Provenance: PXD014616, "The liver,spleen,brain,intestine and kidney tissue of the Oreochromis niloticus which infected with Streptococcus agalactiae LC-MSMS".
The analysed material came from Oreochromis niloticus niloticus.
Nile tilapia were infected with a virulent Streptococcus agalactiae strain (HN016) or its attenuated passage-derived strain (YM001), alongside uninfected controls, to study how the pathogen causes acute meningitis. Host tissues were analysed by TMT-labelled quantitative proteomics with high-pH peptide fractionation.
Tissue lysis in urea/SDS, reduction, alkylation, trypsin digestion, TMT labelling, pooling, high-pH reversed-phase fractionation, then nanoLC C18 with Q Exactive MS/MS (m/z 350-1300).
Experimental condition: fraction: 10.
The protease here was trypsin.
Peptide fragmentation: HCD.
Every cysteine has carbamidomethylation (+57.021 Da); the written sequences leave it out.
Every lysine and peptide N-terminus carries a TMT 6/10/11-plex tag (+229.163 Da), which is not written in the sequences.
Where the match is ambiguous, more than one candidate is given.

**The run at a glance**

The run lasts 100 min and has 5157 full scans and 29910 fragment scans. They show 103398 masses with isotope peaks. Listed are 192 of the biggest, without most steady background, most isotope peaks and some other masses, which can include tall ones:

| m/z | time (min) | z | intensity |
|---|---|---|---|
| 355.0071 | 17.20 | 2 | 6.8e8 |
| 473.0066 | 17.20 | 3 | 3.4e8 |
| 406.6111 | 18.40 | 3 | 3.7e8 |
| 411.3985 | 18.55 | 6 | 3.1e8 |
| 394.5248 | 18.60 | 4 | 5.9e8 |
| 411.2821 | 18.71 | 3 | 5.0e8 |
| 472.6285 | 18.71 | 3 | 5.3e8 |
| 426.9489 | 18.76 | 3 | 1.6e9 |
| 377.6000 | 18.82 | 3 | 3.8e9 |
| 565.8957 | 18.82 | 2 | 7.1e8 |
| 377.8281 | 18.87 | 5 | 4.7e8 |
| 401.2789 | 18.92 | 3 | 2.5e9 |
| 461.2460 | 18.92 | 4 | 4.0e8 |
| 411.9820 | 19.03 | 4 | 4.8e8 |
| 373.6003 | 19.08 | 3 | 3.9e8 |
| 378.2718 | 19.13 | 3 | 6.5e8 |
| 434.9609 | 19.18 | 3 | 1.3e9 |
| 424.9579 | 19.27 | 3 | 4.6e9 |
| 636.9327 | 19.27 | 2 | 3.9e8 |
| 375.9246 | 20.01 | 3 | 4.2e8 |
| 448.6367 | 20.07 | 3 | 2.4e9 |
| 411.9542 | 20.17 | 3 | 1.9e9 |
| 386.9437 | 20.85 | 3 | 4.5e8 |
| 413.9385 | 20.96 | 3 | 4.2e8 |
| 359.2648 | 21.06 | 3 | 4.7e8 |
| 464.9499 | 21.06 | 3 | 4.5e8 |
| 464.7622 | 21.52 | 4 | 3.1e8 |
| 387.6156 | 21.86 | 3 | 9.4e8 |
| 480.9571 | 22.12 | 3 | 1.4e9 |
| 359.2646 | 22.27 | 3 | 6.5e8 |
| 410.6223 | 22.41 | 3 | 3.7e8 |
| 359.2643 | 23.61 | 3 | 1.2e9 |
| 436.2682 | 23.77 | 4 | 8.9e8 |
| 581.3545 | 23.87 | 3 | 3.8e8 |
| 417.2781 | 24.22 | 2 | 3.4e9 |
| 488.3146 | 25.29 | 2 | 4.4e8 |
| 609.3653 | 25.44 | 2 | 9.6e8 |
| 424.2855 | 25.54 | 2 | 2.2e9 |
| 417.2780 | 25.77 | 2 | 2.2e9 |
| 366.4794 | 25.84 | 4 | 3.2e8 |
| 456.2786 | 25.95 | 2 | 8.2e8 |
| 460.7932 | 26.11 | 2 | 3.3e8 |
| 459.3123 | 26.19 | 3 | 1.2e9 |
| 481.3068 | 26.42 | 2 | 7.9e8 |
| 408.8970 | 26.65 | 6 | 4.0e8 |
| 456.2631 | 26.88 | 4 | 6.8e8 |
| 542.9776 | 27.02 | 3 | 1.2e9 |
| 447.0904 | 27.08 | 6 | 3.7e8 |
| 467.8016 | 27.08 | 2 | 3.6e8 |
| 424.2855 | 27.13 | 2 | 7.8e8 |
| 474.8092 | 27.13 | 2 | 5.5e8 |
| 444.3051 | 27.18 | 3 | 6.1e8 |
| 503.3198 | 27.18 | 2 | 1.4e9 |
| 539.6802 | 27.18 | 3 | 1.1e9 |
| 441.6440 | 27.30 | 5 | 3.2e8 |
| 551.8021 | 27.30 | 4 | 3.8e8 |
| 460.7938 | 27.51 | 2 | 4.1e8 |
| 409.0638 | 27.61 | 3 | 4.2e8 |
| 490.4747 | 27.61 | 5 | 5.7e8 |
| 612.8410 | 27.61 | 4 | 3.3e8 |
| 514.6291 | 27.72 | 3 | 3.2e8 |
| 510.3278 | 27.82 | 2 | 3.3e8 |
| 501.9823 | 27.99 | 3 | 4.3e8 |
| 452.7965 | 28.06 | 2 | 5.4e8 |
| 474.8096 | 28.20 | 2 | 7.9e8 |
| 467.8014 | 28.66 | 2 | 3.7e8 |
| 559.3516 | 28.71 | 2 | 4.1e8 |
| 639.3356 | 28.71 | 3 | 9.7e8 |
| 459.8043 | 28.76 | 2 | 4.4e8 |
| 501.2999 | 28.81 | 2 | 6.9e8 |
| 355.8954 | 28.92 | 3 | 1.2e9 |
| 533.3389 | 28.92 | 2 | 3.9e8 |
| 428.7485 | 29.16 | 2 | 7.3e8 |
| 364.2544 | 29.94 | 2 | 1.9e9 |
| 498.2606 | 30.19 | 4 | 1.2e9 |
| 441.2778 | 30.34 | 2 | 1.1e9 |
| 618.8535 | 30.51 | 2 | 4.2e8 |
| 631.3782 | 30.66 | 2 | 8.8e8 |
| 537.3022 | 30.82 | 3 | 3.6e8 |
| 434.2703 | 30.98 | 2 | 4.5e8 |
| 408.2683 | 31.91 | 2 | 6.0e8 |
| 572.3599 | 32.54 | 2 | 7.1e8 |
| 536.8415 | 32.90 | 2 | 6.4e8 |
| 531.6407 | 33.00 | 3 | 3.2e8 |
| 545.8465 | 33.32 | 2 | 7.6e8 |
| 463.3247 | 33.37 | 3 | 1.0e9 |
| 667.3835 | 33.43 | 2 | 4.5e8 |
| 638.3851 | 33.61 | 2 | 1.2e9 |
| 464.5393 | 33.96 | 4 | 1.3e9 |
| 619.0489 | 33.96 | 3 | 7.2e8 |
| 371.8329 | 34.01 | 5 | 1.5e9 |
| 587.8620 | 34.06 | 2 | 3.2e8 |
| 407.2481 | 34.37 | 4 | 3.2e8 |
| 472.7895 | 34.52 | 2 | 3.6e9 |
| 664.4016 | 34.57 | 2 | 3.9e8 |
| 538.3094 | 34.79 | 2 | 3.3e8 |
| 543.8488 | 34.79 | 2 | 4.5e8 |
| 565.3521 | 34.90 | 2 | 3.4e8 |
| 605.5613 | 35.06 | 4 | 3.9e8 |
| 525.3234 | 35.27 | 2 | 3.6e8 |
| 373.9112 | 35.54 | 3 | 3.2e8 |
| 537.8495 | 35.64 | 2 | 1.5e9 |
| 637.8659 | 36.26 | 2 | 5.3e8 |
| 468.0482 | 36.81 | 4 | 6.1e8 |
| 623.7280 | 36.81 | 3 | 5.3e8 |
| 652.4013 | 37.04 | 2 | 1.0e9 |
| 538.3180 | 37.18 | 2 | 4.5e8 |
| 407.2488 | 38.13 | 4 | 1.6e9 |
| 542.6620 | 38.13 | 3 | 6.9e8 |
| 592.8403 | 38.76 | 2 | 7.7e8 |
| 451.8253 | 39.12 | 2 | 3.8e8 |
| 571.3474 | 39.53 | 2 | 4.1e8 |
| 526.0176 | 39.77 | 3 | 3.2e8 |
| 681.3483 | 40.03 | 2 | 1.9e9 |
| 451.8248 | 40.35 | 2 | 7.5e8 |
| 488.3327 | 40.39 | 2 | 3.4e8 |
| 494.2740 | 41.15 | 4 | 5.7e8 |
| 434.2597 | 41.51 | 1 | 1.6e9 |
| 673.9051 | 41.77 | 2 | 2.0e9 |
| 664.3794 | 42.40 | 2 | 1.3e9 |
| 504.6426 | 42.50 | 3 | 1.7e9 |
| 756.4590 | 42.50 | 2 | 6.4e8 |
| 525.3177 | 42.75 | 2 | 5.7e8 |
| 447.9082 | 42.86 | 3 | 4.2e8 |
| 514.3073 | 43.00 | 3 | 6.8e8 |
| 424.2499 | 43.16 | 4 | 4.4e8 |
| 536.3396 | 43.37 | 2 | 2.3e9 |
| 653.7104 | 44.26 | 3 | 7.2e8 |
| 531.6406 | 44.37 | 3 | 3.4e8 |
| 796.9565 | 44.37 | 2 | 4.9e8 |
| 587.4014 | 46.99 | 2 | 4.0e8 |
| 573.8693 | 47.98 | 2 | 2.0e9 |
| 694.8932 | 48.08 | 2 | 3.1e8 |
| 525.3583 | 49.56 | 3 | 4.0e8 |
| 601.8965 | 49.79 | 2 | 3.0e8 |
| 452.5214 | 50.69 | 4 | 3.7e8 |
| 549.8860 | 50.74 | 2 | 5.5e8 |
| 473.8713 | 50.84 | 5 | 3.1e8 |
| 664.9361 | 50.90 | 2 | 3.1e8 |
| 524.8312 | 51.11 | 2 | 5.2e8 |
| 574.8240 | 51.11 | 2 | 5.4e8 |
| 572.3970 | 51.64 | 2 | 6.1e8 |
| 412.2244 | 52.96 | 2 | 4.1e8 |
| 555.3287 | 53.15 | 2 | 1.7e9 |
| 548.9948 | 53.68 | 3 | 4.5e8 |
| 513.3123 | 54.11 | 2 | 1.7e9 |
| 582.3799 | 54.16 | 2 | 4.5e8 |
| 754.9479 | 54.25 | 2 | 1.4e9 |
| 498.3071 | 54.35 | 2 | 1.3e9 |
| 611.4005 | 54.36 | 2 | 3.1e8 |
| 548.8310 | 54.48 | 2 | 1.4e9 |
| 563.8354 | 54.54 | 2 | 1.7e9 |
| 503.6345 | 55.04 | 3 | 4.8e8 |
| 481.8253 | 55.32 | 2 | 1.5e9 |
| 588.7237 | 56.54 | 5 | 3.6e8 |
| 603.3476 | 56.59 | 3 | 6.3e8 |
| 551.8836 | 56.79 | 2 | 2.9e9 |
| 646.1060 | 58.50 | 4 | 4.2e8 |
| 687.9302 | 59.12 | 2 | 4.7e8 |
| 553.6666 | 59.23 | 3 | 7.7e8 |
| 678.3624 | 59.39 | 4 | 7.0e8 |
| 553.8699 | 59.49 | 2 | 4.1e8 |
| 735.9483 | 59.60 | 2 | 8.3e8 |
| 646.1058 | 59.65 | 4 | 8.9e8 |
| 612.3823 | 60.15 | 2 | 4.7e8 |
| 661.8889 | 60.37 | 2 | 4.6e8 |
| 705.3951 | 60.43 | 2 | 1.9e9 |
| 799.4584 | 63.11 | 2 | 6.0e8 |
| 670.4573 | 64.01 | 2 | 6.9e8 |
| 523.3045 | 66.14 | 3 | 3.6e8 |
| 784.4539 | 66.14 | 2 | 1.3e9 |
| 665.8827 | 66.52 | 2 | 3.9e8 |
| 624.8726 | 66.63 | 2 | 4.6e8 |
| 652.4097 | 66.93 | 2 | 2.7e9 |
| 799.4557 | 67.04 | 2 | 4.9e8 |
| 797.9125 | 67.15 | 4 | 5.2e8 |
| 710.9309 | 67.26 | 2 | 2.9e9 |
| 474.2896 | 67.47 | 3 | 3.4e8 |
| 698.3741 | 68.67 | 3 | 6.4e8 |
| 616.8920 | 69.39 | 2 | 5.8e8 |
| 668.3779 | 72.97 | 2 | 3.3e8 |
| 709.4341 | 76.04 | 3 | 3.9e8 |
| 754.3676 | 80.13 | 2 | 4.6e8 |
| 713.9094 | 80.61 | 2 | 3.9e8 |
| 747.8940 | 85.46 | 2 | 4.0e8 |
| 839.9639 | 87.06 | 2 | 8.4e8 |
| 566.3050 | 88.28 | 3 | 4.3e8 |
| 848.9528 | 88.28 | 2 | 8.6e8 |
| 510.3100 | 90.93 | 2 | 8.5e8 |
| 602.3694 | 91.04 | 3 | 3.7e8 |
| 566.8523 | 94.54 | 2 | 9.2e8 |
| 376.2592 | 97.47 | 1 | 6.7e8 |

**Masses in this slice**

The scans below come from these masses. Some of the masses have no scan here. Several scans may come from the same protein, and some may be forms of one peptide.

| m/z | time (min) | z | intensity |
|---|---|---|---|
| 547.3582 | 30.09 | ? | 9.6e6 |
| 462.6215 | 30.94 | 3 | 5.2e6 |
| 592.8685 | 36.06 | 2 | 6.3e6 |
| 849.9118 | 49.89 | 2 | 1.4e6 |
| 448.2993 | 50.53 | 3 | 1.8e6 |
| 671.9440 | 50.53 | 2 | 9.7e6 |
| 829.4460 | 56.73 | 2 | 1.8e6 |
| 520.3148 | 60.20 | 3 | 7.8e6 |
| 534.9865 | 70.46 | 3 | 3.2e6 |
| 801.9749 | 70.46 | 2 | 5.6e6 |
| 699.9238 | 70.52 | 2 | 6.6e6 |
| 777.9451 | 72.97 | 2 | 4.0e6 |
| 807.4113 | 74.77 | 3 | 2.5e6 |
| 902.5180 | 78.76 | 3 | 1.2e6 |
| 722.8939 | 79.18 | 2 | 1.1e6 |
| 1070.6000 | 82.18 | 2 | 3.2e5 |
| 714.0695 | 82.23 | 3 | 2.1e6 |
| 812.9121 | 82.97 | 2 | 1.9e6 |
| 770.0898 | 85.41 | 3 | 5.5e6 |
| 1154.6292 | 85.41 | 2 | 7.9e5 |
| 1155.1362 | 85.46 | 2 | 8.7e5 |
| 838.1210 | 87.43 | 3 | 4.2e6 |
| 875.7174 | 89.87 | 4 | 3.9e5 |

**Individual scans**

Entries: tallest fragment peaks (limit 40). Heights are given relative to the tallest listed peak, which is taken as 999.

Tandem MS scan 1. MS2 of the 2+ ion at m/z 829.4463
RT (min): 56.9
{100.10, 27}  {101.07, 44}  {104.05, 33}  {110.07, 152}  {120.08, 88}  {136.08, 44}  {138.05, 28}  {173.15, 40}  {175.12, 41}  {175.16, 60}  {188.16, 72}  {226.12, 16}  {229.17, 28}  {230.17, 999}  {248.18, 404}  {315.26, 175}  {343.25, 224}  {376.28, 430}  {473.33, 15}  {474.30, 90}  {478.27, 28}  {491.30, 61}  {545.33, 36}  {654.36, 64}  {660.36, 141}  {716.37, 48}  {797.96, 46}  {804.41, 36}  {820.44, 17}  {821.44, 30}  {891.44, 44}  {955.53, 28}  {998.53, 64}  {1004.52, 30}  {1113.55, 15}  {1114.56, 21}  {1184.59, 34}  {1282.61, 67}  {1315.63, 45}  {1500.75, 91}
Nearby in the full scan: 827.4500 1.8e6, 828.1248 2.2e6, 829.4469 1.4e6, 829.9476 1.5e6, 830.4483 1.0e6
Suggested sequence: IMADSGSIYDK
P(correct): 99%
Other contenders: none
Source protein: Thrombospondin-1 (THBS1, A0A669DCG3)
Ion assignments: 104.05: imm M | 136.08: imm Y | 230.17: intact tag | 315.26: a1 | 343.25: b1 | 376.28: y1 | 474.30: b2 | 491.30: y2 | 545.33: b3 | 654.36: y3 | 660.36: b4 | 804.41: b6 | 820.44: precursor-H2O^2 | 891.44: b7 | 998.53: y7 | 1004.52: b8 | 1113.55: y8 | 1184.59: y9 | 1282.61: b10 | 1315.63: y10

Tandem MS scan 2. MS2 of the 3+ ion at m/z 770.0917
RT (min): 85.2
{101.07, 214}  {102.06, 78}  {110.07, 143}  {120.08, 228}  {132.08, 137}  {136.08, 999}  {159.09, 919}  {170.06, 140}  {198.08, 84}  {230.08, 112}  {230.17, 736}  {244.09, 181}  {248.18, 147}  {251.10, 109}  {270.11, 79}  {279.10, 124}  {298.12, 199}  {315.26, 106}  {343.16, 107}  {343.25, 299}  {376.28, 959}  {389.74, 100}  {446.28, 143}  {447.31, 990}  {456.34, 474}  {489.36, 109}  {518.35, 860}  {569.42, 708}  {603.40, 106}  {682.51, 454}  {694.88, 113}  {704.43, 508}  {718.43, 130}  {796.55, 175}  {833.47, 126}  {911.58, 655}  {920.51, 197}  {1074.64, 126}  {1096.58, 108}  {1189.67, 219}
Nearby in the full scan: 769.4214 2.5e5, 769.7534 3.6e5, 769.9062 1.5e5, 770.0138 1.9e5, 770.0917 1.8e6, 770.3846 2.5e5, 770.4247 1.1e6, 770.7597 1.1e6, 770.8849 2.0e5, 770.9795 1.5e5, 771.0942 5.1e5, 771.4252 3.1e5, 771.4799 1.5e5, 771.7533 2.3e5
Suggested sequence: LIILNDYDQASEWAAK
P(correct): 99%
Other contenders: none
Source protein: Glucosamine-6-phosphate isomerase (GNPDA1, A0A669DNE6)
Ion assignments: 101.07: imm Q | 102.06: imm E | 136.08: imm Y | 159.09: imm W | 230.08: internal ND | 230.17: intact tag | 244.09: internal DQ | 251.10: internal DY-CO | 279.10: internal DY | 315.26: a1 | 343.16: internal LND | 343.25: b1 | 376.28: y1 | 447.31: y2 | 456.34: b2 | 518.35: y3 | 569.42: b3 | 682.51: b4 | 704.43: y4 | 796.55: b5 | 833.47: y5 | 911.58: b6 | 920.51: y6 | 1074.64: b7 | 1189.67: b8

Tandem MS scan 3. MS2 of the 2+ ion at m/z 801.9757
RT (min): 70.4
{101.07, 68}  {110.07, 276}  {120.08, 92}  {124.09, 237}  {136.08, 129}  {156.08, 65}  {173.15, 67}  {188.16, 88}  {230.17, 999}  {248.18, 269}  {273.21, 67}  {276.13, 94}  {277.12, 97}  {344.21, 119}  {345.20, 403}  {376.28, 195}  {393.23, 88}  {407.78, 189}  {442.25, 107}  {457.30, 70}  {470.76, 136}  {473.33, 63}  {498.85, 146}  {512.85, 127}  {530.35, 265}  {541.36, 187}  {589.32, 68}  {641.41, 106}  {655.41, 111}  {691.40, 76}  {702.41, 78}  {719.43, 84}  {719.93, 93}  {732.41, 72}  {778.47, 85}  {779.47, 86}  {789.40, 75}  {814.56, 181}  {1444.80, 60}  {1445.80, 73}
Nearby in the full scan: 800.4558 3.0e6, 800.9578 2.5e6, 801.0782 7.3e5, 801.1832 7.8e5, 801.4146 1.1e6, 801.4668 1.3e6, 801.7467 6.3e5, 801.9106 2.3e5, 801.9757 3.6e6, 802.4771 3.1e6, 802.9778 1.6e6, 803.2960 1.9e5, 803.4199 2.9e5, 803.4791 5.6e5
Suggested sequence: NLKPIGPMQF
P(correct): 99%
Other contenders: none
Source protein: Phosphoglycerate mutase (pgam1b, A0A669DN91)
Ion assignments: 101.07: imm Q | 120.08: imm F | 230.17: intact tag | 276.13: y2-H2O | 277.12: y2-NH3 | 344.21: b1 | 457.30: b2 | 512.85: b5^2 | 541.36: b6^2 | 655.41: b8^2 | 719.43: b9^2 | 719.93: b9^2 M+1 | 789.40: y7 | 814.56: b3

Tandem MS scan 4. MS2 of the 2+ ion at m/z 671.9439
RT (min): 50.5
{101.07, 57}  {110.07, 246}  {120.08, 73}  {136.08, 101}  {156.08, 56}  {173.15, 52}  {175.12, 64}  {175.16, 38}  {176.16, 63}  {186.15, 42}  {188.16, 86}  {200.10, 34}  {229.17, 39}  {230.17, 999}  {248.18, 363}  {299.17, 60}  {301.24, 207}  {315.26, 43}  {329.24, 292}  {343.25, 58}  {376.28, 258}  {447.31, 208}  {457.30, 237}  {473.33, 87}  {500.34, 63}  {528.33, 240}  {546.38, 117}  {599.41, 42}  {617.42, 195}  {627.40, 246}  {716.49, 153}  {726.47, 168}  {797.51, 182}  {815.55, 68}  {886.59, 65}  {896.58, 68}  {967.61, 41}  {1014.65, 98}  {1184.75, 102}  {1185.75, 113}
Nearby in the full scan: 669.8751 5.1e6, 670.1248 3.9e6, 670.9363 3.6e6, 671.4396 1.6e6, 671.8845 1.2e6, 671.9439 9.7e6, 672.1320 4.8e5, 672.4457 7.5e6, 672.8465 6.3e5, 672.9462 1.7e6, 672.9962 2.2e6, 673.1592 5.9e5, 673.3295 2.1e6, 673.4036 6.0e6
Suggested sequence: VQAVVAVAK
P(correct): 99%
Other contenders: none
Source protein: Spectrin beta chain (SPTBN1, I3KE46)
Ion assignments: 101.07: imm Q | 200.10: internal QA | 230.17: intact tag | 299.17: internal QAV | 301.24: a1 | 329.24: b1 | 376.28: y1 | 447.31: y2 | 457.30: b2 | 500.34: a3 | 528.33: b3 | 546.38: y3 | 599.41: y4-H2O | 617.42: y4 | 627.40: b4 | 716.49: y5 | 726.47: b5 | 797.51: b6 | 815.55: y6 | 886.59: y7 | 896.58: b7 | 967.61: b8 | 1014.65: y8

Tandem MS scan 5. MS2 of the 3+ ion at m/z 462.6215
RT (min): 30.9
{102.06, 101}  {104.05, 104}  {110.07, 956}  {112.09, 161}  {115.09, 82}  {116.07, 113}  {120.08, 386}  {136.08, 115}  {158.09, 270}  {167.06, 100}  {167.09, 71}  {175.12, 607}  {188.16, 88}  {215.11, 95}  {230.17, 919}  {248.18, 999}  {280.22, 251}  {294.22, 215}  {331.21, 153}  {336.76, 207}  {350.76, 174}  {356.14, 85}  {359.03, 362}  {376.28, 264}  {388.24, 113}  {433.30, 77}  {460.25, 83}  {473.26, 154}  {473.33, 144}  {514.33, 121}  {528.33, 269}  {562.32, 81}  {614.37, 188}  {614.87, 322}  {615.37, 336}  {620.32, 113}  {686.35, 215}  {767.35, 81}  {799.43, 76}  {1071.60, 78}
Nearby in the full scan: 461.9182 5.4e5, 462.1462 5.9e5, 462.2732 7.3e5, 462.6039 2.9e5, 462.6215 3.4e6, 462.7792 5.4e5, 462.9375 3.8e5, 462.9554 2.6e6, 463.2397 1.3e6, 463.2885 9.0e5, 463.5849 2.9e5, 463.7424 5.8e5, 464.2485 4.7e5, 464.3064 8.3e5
Suggested sequence: KLPEEVGR
P(correct): 99%
Other contenders: none
Source protein: a variant or close relative of Spectrin beta chain (SPTBN1, I3KE46)
Ion assignments: 102.06: imm E | 112.09: imm R-NH3 | 158.09: y1-NH3 | 175.12: y1 | 215.11: y2-NH3 | 230.17: intact tag | 294.22: b1^2 | 331.21: y3 | 350.76: b2^2 | 356.14: internal PEE | 460.25: y4 | 528.33: b5^2 | 686.35: y6 | 799.43: y7

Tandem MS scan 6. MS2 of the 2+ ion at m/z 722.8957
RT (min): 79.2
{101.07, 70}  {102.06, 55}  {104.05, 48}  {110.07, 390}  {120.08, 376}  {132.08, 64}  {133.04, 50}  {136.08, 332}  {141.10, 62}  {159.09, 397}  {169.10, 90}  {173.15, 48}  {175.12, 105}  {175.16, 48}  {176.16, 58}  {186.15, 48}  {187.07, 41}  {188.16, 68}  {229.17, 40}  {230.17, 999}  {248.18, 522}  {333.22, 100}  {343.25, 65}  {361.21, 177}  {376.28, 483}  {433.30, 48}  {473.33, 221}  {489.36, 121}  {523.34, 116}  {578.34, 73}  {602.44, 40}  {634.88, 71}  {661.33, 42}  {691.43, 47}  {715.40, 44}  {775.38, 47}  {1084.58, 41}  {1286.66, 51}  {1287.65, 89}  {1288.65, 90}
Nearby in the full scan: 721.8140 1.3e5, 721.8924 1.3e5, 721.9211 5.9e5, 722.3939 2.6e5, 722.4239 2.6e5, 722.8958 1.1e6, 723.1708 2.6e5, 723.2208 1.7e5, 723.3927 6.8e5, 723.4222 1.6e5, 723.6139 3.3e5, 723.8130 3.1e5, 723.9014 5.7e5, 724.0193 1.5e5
Suggested sequence: MWNNFFK
P(correct): 98%
Other contenders: none
Source protein: Glucosamine-6-phosphate isomerase (GNPDA1, A0A669DNE6)
Ion assignments: 104.05: imm M | 120.08: imm F | 159.09: imm W | 230.17: intact tag | 333.22: a1 | 361.21: b1 | 376.28: y1 | 523.34: y2 | 661.33: b3 | 775.38: b4 | 1084.58: y6

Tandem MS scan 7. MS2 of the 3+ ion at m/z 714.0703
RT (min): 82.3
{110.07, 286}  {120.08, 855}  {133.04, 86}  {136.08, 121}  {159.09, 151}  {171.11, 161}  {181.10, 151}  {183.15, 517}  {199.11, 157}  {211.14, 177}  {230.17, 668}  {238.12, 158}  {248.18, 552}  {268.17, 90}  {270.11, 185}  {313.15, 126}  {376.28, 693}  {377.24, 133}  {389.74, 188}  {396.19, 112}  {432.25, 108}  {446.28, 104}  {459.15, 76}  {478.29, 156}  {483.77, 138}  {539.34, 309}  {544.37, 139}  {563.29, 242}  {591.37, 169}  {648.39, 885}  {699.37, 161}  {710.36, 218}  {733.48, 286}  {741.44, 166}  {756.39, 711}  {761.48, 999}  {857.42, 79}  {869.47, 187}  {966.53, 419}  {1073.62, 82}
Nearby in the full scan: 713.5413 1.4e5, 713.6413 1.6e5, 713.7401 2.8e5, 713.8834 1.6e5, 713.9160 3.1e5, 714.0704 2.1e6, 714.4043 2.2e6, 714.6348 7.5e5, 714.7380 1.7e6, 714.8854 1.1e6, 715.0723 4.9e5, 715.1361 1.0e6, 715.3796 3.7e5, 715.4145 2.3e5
Suggested sequence: FTLGLPTGGTPLGCYK
P(correct): 99%
Other contenders: none
Source protein: Glucosamine-6-phosphate isomerase (GNPDA1, A0A669DNE6)
Ion assignments: 120.08: imm F | 133.04: imm C(cam) | 136.08: imm Y | 171.11: internal LG | 181.10: internal PT-H2O | 183.15: internal LP-CO | 199.11: internal PT | 211.14: internal LP | 230.17: intact tag | 268.17: internal GLP | 313.15: internal PTGG | 376.28: y1 | 377.24: b1 | 478.29: b2 | 483.77: y6^2 | 539.34: y2 | 591.37: b3 | 648.39: b4 | 699.37: y3 | 733.48: a5 | 756.39: y4 | 761.48: b5 | 869.47: y5 | 966.53: y6 | 1073.62: b9

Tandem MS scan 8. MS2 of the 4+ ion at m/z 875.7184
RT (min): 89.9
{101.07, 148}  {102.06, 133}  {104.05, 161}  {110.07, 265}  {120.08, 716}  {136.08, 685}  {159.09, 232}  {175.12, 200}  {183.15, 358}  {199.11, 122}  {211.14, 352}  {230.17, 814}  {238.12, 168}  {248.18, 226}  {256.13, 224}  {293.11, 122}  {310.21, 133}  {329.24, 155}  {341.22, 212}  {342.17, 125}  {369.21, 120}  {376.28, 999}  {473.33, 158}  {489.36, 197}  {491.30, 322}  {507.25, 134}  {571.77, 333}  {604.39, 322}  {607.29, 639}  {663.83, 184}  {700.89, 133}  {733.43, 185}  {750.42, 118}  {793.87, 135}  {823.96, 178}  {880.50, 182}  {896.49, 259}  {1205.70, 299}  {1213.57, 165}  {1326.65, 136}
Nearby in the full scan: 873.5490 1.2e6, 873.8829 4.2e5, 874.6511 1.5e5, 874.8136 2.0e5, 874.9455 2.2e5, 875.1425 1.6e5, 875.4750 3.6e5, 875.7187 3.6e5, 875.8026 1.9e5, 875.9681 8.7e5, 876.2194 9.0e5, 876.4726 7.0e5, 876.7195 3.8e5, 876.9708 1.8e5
Suggested sequence: HLEGMSEEAIMELNLPTGIPIVYELDK
P(correct): 90%
Other contenders: none
Source protein: Phosphoglycerate mutase (pgam1b, A0A669DN91)
Ion assignments: 102.06: imm E | 104.05: imm M | 110.07: imm H | 136.08: imm Y | 183.15: internal LP-CO | 199.11: internal PT | 211.14: internal LP | 230.17: intact tag | 238.12: internal PTG-H2O | 256.13: internal PTG | 293.11: internal YE | 310.21: internal PIV | 341.22: internal LNL | 369.21: internal LPTG | 376.28: y1 | 491.30: y2 | 507.25: b7^2 | 571.77: b8^2 | 604.39: y3 | 607.29: b9^2 | 663.83: b10^2 | 733.43: y4 | 793.87: b12^2 | 896.49: y5 | 1205.70: y8 | 1213.57: b9 | 1326.65: b10

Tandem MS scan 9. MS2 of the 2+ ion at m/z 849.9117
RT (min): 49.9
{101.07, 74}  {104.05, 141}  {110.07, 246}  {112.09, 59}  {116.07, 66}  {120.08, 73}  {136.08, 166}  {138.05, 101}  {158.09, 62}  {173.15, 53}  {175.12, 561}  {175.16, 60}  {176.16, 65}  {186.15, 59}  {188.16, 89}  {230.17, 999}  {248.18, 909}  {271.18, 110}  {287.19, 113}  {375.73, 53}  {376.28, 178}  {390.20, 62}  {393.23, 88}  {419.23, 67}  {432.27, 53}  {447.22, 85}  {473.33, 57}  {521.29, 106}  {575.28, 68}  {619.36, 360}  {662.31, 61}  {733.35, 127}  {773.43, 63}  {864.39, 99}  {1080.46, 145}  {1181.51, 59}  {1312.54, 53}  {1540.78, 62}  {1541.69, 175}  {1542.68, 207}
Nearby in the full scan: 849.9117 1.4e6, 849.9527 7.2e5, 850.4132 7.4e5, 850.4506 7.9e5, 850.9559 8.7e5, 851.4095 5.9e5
Suggested sequence: GCQSAMTDTMVLR
P(correct): 99%
Other contenders: none
Source protein: Thrombospondin-1 (THBS1, A0A669DCG3)
Ion assignments: 101.07: imm Q | 104.05: imm M | 112.09: imm R-NH3 | 158.09: y1-NH3 | 175.12: y1 | 230.17: intact tag | 271.18: y2-NH3 | 287.19: b1 | 419.23: a2 | 447.22: b2 | 575.28: b3 | 619.36: y5 | 662.31: b4 | 733.35: b5 | 864.39: b6 | 1080.46: b8 | 1181.51: b9 | 1312.54: b10

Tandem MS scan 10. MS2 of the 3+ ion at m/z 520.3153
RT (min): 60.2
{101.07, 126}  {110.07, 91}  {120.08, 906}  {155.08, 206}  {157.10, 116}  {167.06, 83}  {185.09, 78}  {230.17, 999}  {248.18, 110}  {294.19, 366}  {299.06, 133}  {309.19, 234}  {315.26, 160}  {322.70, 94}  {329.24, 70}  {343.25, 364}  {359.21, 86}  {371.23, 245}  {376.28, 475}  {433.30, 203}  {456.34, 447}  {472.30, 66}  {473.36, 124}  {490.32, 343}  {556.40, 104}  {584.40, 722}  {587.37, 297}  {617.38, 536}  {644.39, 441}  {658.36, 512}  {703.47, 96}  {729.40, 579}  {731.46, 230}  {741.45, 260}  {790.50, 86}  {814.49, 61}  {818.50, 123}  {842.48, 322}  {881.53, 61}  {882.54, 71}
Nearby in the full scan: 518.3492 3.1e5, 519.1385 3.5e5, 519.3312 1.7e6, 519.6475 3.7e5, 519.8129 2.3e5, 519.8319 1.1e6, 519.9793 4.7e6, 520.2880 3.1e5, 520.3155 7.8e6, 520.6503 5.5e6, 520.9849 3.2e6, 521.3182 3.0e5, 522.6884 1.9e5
Suggested sequence: ILQFSPGPNK
P(correct): 99%
Other contenders: none
Source protein: Glucosamine-6-phosphate isomerase (GNPDA1, A0A669DNE6)
Ion assignments: 101.07: imm Q | 120.08: imm F | 155.08: internal PG | 157.10: internal SP-CO | 185.09: internal SP | 230.17: intact tag | 294.19: y3^2 | 315.26: a1 | 322.70: y4^2 | 343.25: b1 | 371.23: y5^2 | 376.28: y1 | 456.34: b2 | 490.32: y2 | 556.40: a3 | 584.40: b3 | 587.37: y3 | 644.39: y4 | 703.47: a4 | 731.46: b4 | 741.45: y5 | 790.50: a5 | 818.50: b5

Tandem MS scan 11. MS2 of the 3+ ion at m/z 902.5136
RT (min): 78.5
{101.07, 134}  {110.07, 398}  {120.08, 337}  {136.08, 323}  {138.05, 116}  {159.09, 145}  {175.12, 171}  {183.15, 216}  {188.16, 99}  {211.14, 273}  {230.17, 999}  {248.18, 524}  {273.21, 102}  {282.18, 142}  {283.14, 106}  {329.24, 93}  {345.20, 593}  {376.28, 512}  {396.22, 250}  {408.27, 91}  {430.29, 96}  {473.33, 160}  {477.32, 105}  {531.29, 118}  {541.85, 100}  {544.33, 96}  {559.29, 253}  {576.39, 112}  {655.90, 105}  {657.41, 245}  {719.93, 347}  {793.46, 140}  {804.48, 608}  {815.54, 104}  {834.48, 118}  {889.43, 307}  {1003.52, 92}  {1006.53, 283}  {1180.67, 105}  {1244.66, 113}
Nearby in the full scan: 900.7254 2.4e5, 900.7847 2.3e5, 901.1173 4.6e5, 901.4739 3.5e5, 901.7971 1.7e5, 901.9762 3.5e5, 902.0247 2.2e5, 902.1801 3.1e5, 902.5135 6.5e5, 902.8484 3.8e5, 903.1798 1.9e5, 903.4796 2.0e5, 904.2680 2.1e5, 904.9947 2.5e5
Suggested sequence: N[+0.9840]LKPIGPMQFLGDEETVK with an M+1 precursor
P(correct): 70%
Other contenders: none
Source protein: Phosphoglycerate mutase (pgam1b, A0A669DN91), if the peptide is right
Ion assignments: 101.07: imm Q | 120.08: imm F | 230.17: intact tag | 345.20: b1 | 376.28: y1 | 408.27: b3^2 | 430.29: a2 | 541.85: b6^2 | 576.39: y3 | 655.90: b8^2 | 719.93: b9^2 | 793.46: b10^2 | 815.54: b3 | 834.48: y5 | 1006.53: y7 | 1180.67: y17^2

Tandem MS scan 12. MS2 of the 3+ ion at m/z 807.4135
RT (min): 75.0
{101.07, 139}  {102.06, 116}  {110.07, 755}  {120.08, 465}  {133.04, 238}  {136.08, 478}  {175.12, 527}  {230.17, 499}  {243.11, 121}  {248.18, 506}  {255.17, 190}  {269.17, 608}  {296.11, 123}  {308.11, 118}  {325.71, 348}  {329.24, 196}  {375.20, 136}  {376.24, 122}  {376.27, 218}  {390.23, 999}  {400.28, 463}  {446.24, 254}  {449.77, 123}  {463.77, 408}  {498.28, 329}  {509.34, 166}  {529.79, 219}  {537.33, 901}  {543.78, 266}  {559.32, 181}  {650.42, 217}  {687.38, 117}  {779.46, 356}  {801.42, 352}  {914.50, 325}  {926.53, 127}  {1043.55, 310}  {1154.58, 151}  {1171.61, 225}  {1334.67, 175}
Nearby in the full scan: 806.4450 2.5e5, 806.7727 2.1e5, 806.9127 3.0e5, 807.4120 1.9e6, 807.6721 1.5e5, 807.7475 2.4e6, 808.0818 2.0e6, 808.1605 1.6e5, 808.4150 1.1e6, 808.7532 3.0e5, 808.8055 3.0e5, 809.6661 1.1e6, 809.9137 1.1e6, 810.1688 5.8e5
Suggested sequence: VAHLEFCYQELNQLAAER
P(correct): 99%
Other contenders: none
Source protein: Spectrin beta chain (SPTBN1, I3KE46)
Ion assignments: 101.07: imm Q | 102.06: imm E | 110.07: imm H | 120.08: imm F | 133.04: imm C(cam) | 136.08: imm Y | 175.12: y1 | 230.17: intact tag | 243.11: internal NQ | 269.17: b3^2 | 308.11: internal FC | 325.71: b4^2 | 329.24: b1 | 375.20: y3 | 390.23: b5^2 | 400.28: b2 | 446.24: y4 | 463.77: b6^2 | 509.34: a3 | 537.33: b3 | 543.78: b7^2 | 559.32: y5 | 650.42: b4 | 687.38: y6 | 779.46: b5 | 801.42: y7 | 914.50: y8 | 926.53: b6 | 1043.55: y9 | 1154.58: y10-NH3 | 1171.61: y10 | 1334.67: y11

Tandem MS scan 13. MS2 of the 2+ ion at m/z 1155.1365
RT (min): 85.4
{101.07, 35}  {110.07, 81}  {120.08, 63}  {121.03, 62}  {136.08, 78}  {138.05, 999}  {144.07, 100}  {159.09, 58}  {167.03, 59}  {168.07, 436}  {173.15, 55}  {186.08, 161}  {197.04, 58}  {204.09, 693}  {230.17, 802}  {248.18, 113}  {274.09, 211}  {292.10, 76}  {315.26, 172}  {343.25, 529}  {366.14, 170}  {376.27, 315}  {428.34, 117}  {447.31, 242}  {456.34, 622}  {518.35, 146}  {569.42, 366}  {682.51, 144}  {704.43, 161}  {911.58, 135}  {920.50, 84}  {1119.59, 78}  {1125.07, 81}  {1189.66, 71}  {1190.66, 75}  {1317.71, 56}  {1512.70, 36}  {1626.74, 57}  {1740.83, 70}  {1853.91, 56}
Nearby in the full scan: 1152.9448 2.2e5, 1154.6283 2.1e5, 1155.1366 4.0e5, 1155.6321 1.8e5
Suggested sequence: LIILNDYDQASEWAAK with an M+1 precursor
P(correct): 99%
Other contenders: none
Source protein: Glucosamine-6-phosphate isomerase (GNPDA1, A0A669DNE6)
Ion assignments: 101.07: imm Q | 136.08: imm Y | 159.09: imm W | 230.17: intact tag | 315.26: a1 | 343.25: b1 | 376.27: y1 | 428.34: a2 | 447.31: y2 | 456.34: b2 | 518.35: y3 | 569.42: b3 | 682.51: b4 | 704.43: y4 | 911.58: b6 | 920.50: y6 | 1119.59: y8 | 1189.66: b8 | 1190.66: b8 M+1 | 1317.71: b9

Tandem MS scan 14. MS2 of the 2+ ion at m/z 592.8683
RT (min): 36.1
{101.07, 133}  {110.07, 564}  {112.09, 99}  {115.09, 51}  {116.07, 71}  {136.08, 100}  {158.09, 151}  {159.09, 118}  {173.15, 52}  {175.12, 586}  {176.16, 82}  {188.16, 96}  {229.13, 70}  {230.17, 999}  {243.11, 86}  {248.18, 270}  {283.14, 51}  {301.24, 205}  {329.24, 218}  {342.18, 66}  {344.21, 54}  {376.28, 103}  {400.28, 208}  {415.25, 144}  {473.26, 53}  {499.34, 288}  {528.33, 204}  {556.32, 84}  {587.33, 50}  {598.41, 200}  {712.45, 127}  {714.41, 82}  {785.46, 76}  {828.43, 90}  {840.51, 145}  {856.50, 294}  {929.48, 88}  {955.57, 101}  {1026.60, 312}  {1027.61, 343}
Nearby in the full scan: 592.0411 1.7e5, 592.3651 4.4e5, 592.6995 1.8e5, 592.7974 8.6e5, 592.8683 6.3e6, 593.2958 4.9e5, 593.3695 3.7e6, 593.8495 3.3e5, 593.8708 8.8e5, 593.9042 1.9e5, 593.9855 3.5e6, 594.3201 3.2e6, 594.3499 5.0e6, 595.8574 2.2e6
Suggested sequence: VAVVNQVAR
P(correct): 99%
Other contenders: none
Source protein: Spectrin beta chain (SPTBN1, I3KE46)
Ion assignments: 101.07: imm Q | 112.09: imm R-NH3 | 158.09: y1-NH3 | 175.12: y1 | 229.13: y2-NH3 | 230.17: intact tag | 301.24: a1 | 329.24: b1 | 342.18: internal VNQ | 400.28: b2 | 499.34: b3 | 587.33: y5 | 598.41: b4 | 712.45: b5 | 785.46: y7 | 840.51: b6 | 856.50: y8

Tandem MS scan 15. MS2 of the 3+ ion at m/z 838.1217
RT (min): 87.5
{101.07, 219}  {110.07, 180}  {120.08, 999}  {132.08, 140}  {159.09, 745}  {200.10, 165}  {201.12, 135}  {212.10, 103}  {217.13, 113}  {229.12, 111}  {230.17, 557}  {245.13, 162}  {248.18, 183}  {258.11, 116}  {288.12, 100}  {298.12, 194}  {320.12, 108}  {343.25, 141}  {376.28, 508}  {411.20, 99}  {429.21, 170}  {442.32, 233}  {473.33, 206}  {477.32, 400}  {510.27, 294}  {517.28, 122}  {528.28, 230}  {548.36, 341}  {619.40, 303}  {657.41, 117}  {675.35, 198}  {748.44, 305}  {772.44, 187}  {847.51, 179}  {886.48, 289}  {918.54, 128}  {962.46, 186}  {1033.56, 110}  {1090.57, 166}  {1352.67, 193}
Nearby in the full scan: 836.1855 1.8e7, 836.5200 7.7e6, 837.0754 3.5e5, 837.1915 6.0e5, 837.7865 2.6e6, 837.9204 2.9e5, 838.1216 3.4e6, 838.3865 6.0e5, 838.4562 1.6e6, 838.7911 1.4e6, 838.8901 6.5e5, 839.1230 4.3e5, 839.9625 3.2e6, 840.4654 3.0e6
Suggested sequence: LVSQDNFGFDLQAVEAATK with an M+1 precursor
P(correct): 99%
Other contenders: none
Source protein: Spectrin beta chain (SPTBN1, I3KE46)
Ion assignments: 101.07: imm Q | 120.08: imm F | 200.10: internal QA | 201.12: internal DL-CO | 229.12: internal DL | 230.17: intact tag | 320.12: internal GFD | 343.25: b1 | 376.28: y1 | 442.32: b2 | 477.32: y2 | 548.36: y3 | 619.40: y4 | 657.41: b4 | 748.44: y5 | 772.44: b5 | 847.51: y6 | 886.48: b6 | 918.54: y7 | 1090.57: b8 | 1352.67: b10

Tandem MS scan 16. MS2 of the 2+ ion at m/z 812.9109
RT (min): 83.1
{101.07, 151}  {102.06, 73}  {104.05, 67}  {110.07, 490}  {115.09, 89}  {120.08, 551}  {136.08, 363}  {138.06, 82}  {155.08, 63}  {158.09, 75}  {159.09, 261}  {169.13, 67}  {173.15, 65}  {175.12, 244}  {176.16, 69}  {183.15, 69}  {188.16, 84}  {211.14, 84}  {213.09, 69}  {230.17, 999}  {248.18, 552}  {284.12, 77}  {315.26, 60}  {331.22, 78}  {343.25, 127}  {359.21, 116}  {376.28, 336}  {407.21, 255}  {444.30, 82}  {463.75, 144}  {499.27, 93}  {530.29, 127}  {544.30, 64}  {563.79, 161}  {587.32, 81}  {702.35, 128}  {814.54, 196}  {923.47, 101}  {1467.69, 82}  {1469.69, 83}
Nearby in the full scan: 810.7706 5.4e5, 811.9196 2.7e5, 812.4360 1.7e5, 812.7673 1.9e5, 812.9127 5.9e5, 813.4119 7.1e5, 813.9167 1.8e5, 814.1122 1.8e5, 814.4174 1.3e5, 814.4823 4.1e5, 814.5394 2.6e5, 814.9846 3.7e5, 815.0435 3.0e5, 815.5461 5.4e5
Suggested sequence: ELDDFQSWLSR
P(correct): 90%
Other contenders: none
Source protein: a variant or close relative of Spectrin beta chain (SPTBN1, I3KE46)
Ion assignments: 101.07: imm Q | 102.06: imm E | 120.08: imm F | 158.09: y1-NH3 | 159.09: imm W | 175.12: y1 | 230.17: intact tag | 331.22: a1 | 359.21: b1 | 444.30: a2 | 587.32: b3 | 702.35: b4 | 923.47: y7

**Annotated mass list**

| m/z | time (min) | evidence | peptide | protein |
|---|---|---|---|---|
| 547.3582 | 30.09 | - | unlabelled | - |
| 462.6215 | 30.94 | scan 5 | KLPEEVGR | a variant or close relative of SPTBN1 |
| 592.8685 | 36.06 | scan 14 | VAVVNQVAR | SPTBN1 |
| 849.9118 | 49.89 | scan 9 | GCQSAMTDTMVLR | THBS1 |
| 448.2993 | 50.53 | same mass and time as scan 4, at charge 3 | VQAVVAVAK | SPTBN1 |
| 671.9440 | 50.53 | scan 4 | VQAVVAVAK | SPTBN1 |
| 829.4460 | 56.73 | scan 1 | IMADSGSIYDK | THBS1 |
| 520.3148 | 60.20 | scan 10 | ILQFSPGPNK | GNPDA1 |
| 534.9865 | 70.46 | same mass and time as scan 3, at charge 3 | NLKPIGPMQF | pgam1b |
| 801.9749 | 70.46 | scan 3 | NLKPIGPMQF | pgam1b |
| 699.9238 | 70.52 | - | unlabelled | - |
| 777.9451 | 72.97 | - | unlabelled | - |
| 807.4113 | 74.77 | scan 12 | VAHLEFCYQELNQLAAER | SPTBN1 |
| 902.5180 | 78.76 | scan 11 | N[+0.9840]LKPIGPMQFLGDEETVK with an M+1 precursor (uncertain) | pgam1b, if the peptide is right |
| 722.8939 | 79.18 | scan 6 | MWNNFFK | GNPDA1 |
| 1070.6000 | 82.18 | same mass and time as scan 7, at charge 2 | FTLGLPTGGTPLGCYK | GNPDA1 |
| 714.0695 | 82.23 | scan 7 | FTLGLPTGGTPLGCYK | GNPDA1 |
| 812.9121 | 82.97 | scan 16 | ELDDFQSWLSR | a variant or close relative of SPTBN1 |
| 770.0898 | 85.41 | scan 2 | LIILNDYDQASEWAAK | GNPDA1 |
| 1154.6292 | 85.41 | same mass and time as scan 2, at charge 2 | LIILNDYDQASEWAAK | GNPDA1 |
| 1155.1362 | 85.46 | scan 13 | LIILNDYDQASEWAAK with an M+1 precursor | GNPDA1 |
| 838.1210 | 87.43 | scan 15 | LVSQDNFGFDLQAVEAATK with an M+1 precursor | SPTBN1 |
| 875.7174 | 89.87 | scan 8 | HLEGMSEEAIMELNLPTGIPIVYELDK | pgam1b |

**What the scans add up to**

- Scans 1 and 9: 2 peptides of Thrombospondin-1 (THBS1, A0A669DCG3). These scans cover residues 248-260 and 1147-1157 of its 1186 residues.
- Scans 2, 6, 7, 10 and 13: 4 peptides of Glucosamine-6-phosphate isomerase (GNPDA1, A0A669DNE6). These scans cover residues 3-18, 24-33, 35-50 and 89-95 of its 276 residues.
- Scans 3 and 8: 2 peptides of Phosphoglycerate mutase (pgam1b, A0A669DN91). These scans cover residues 196-232 of its 254 residues. Scan 11 may belong here too.
- Scans 4, 5, 12, 14, 15 and 16: 6 peptides of Spectrin beta chain (SPTBN1, I3KE46) or of its close relatives.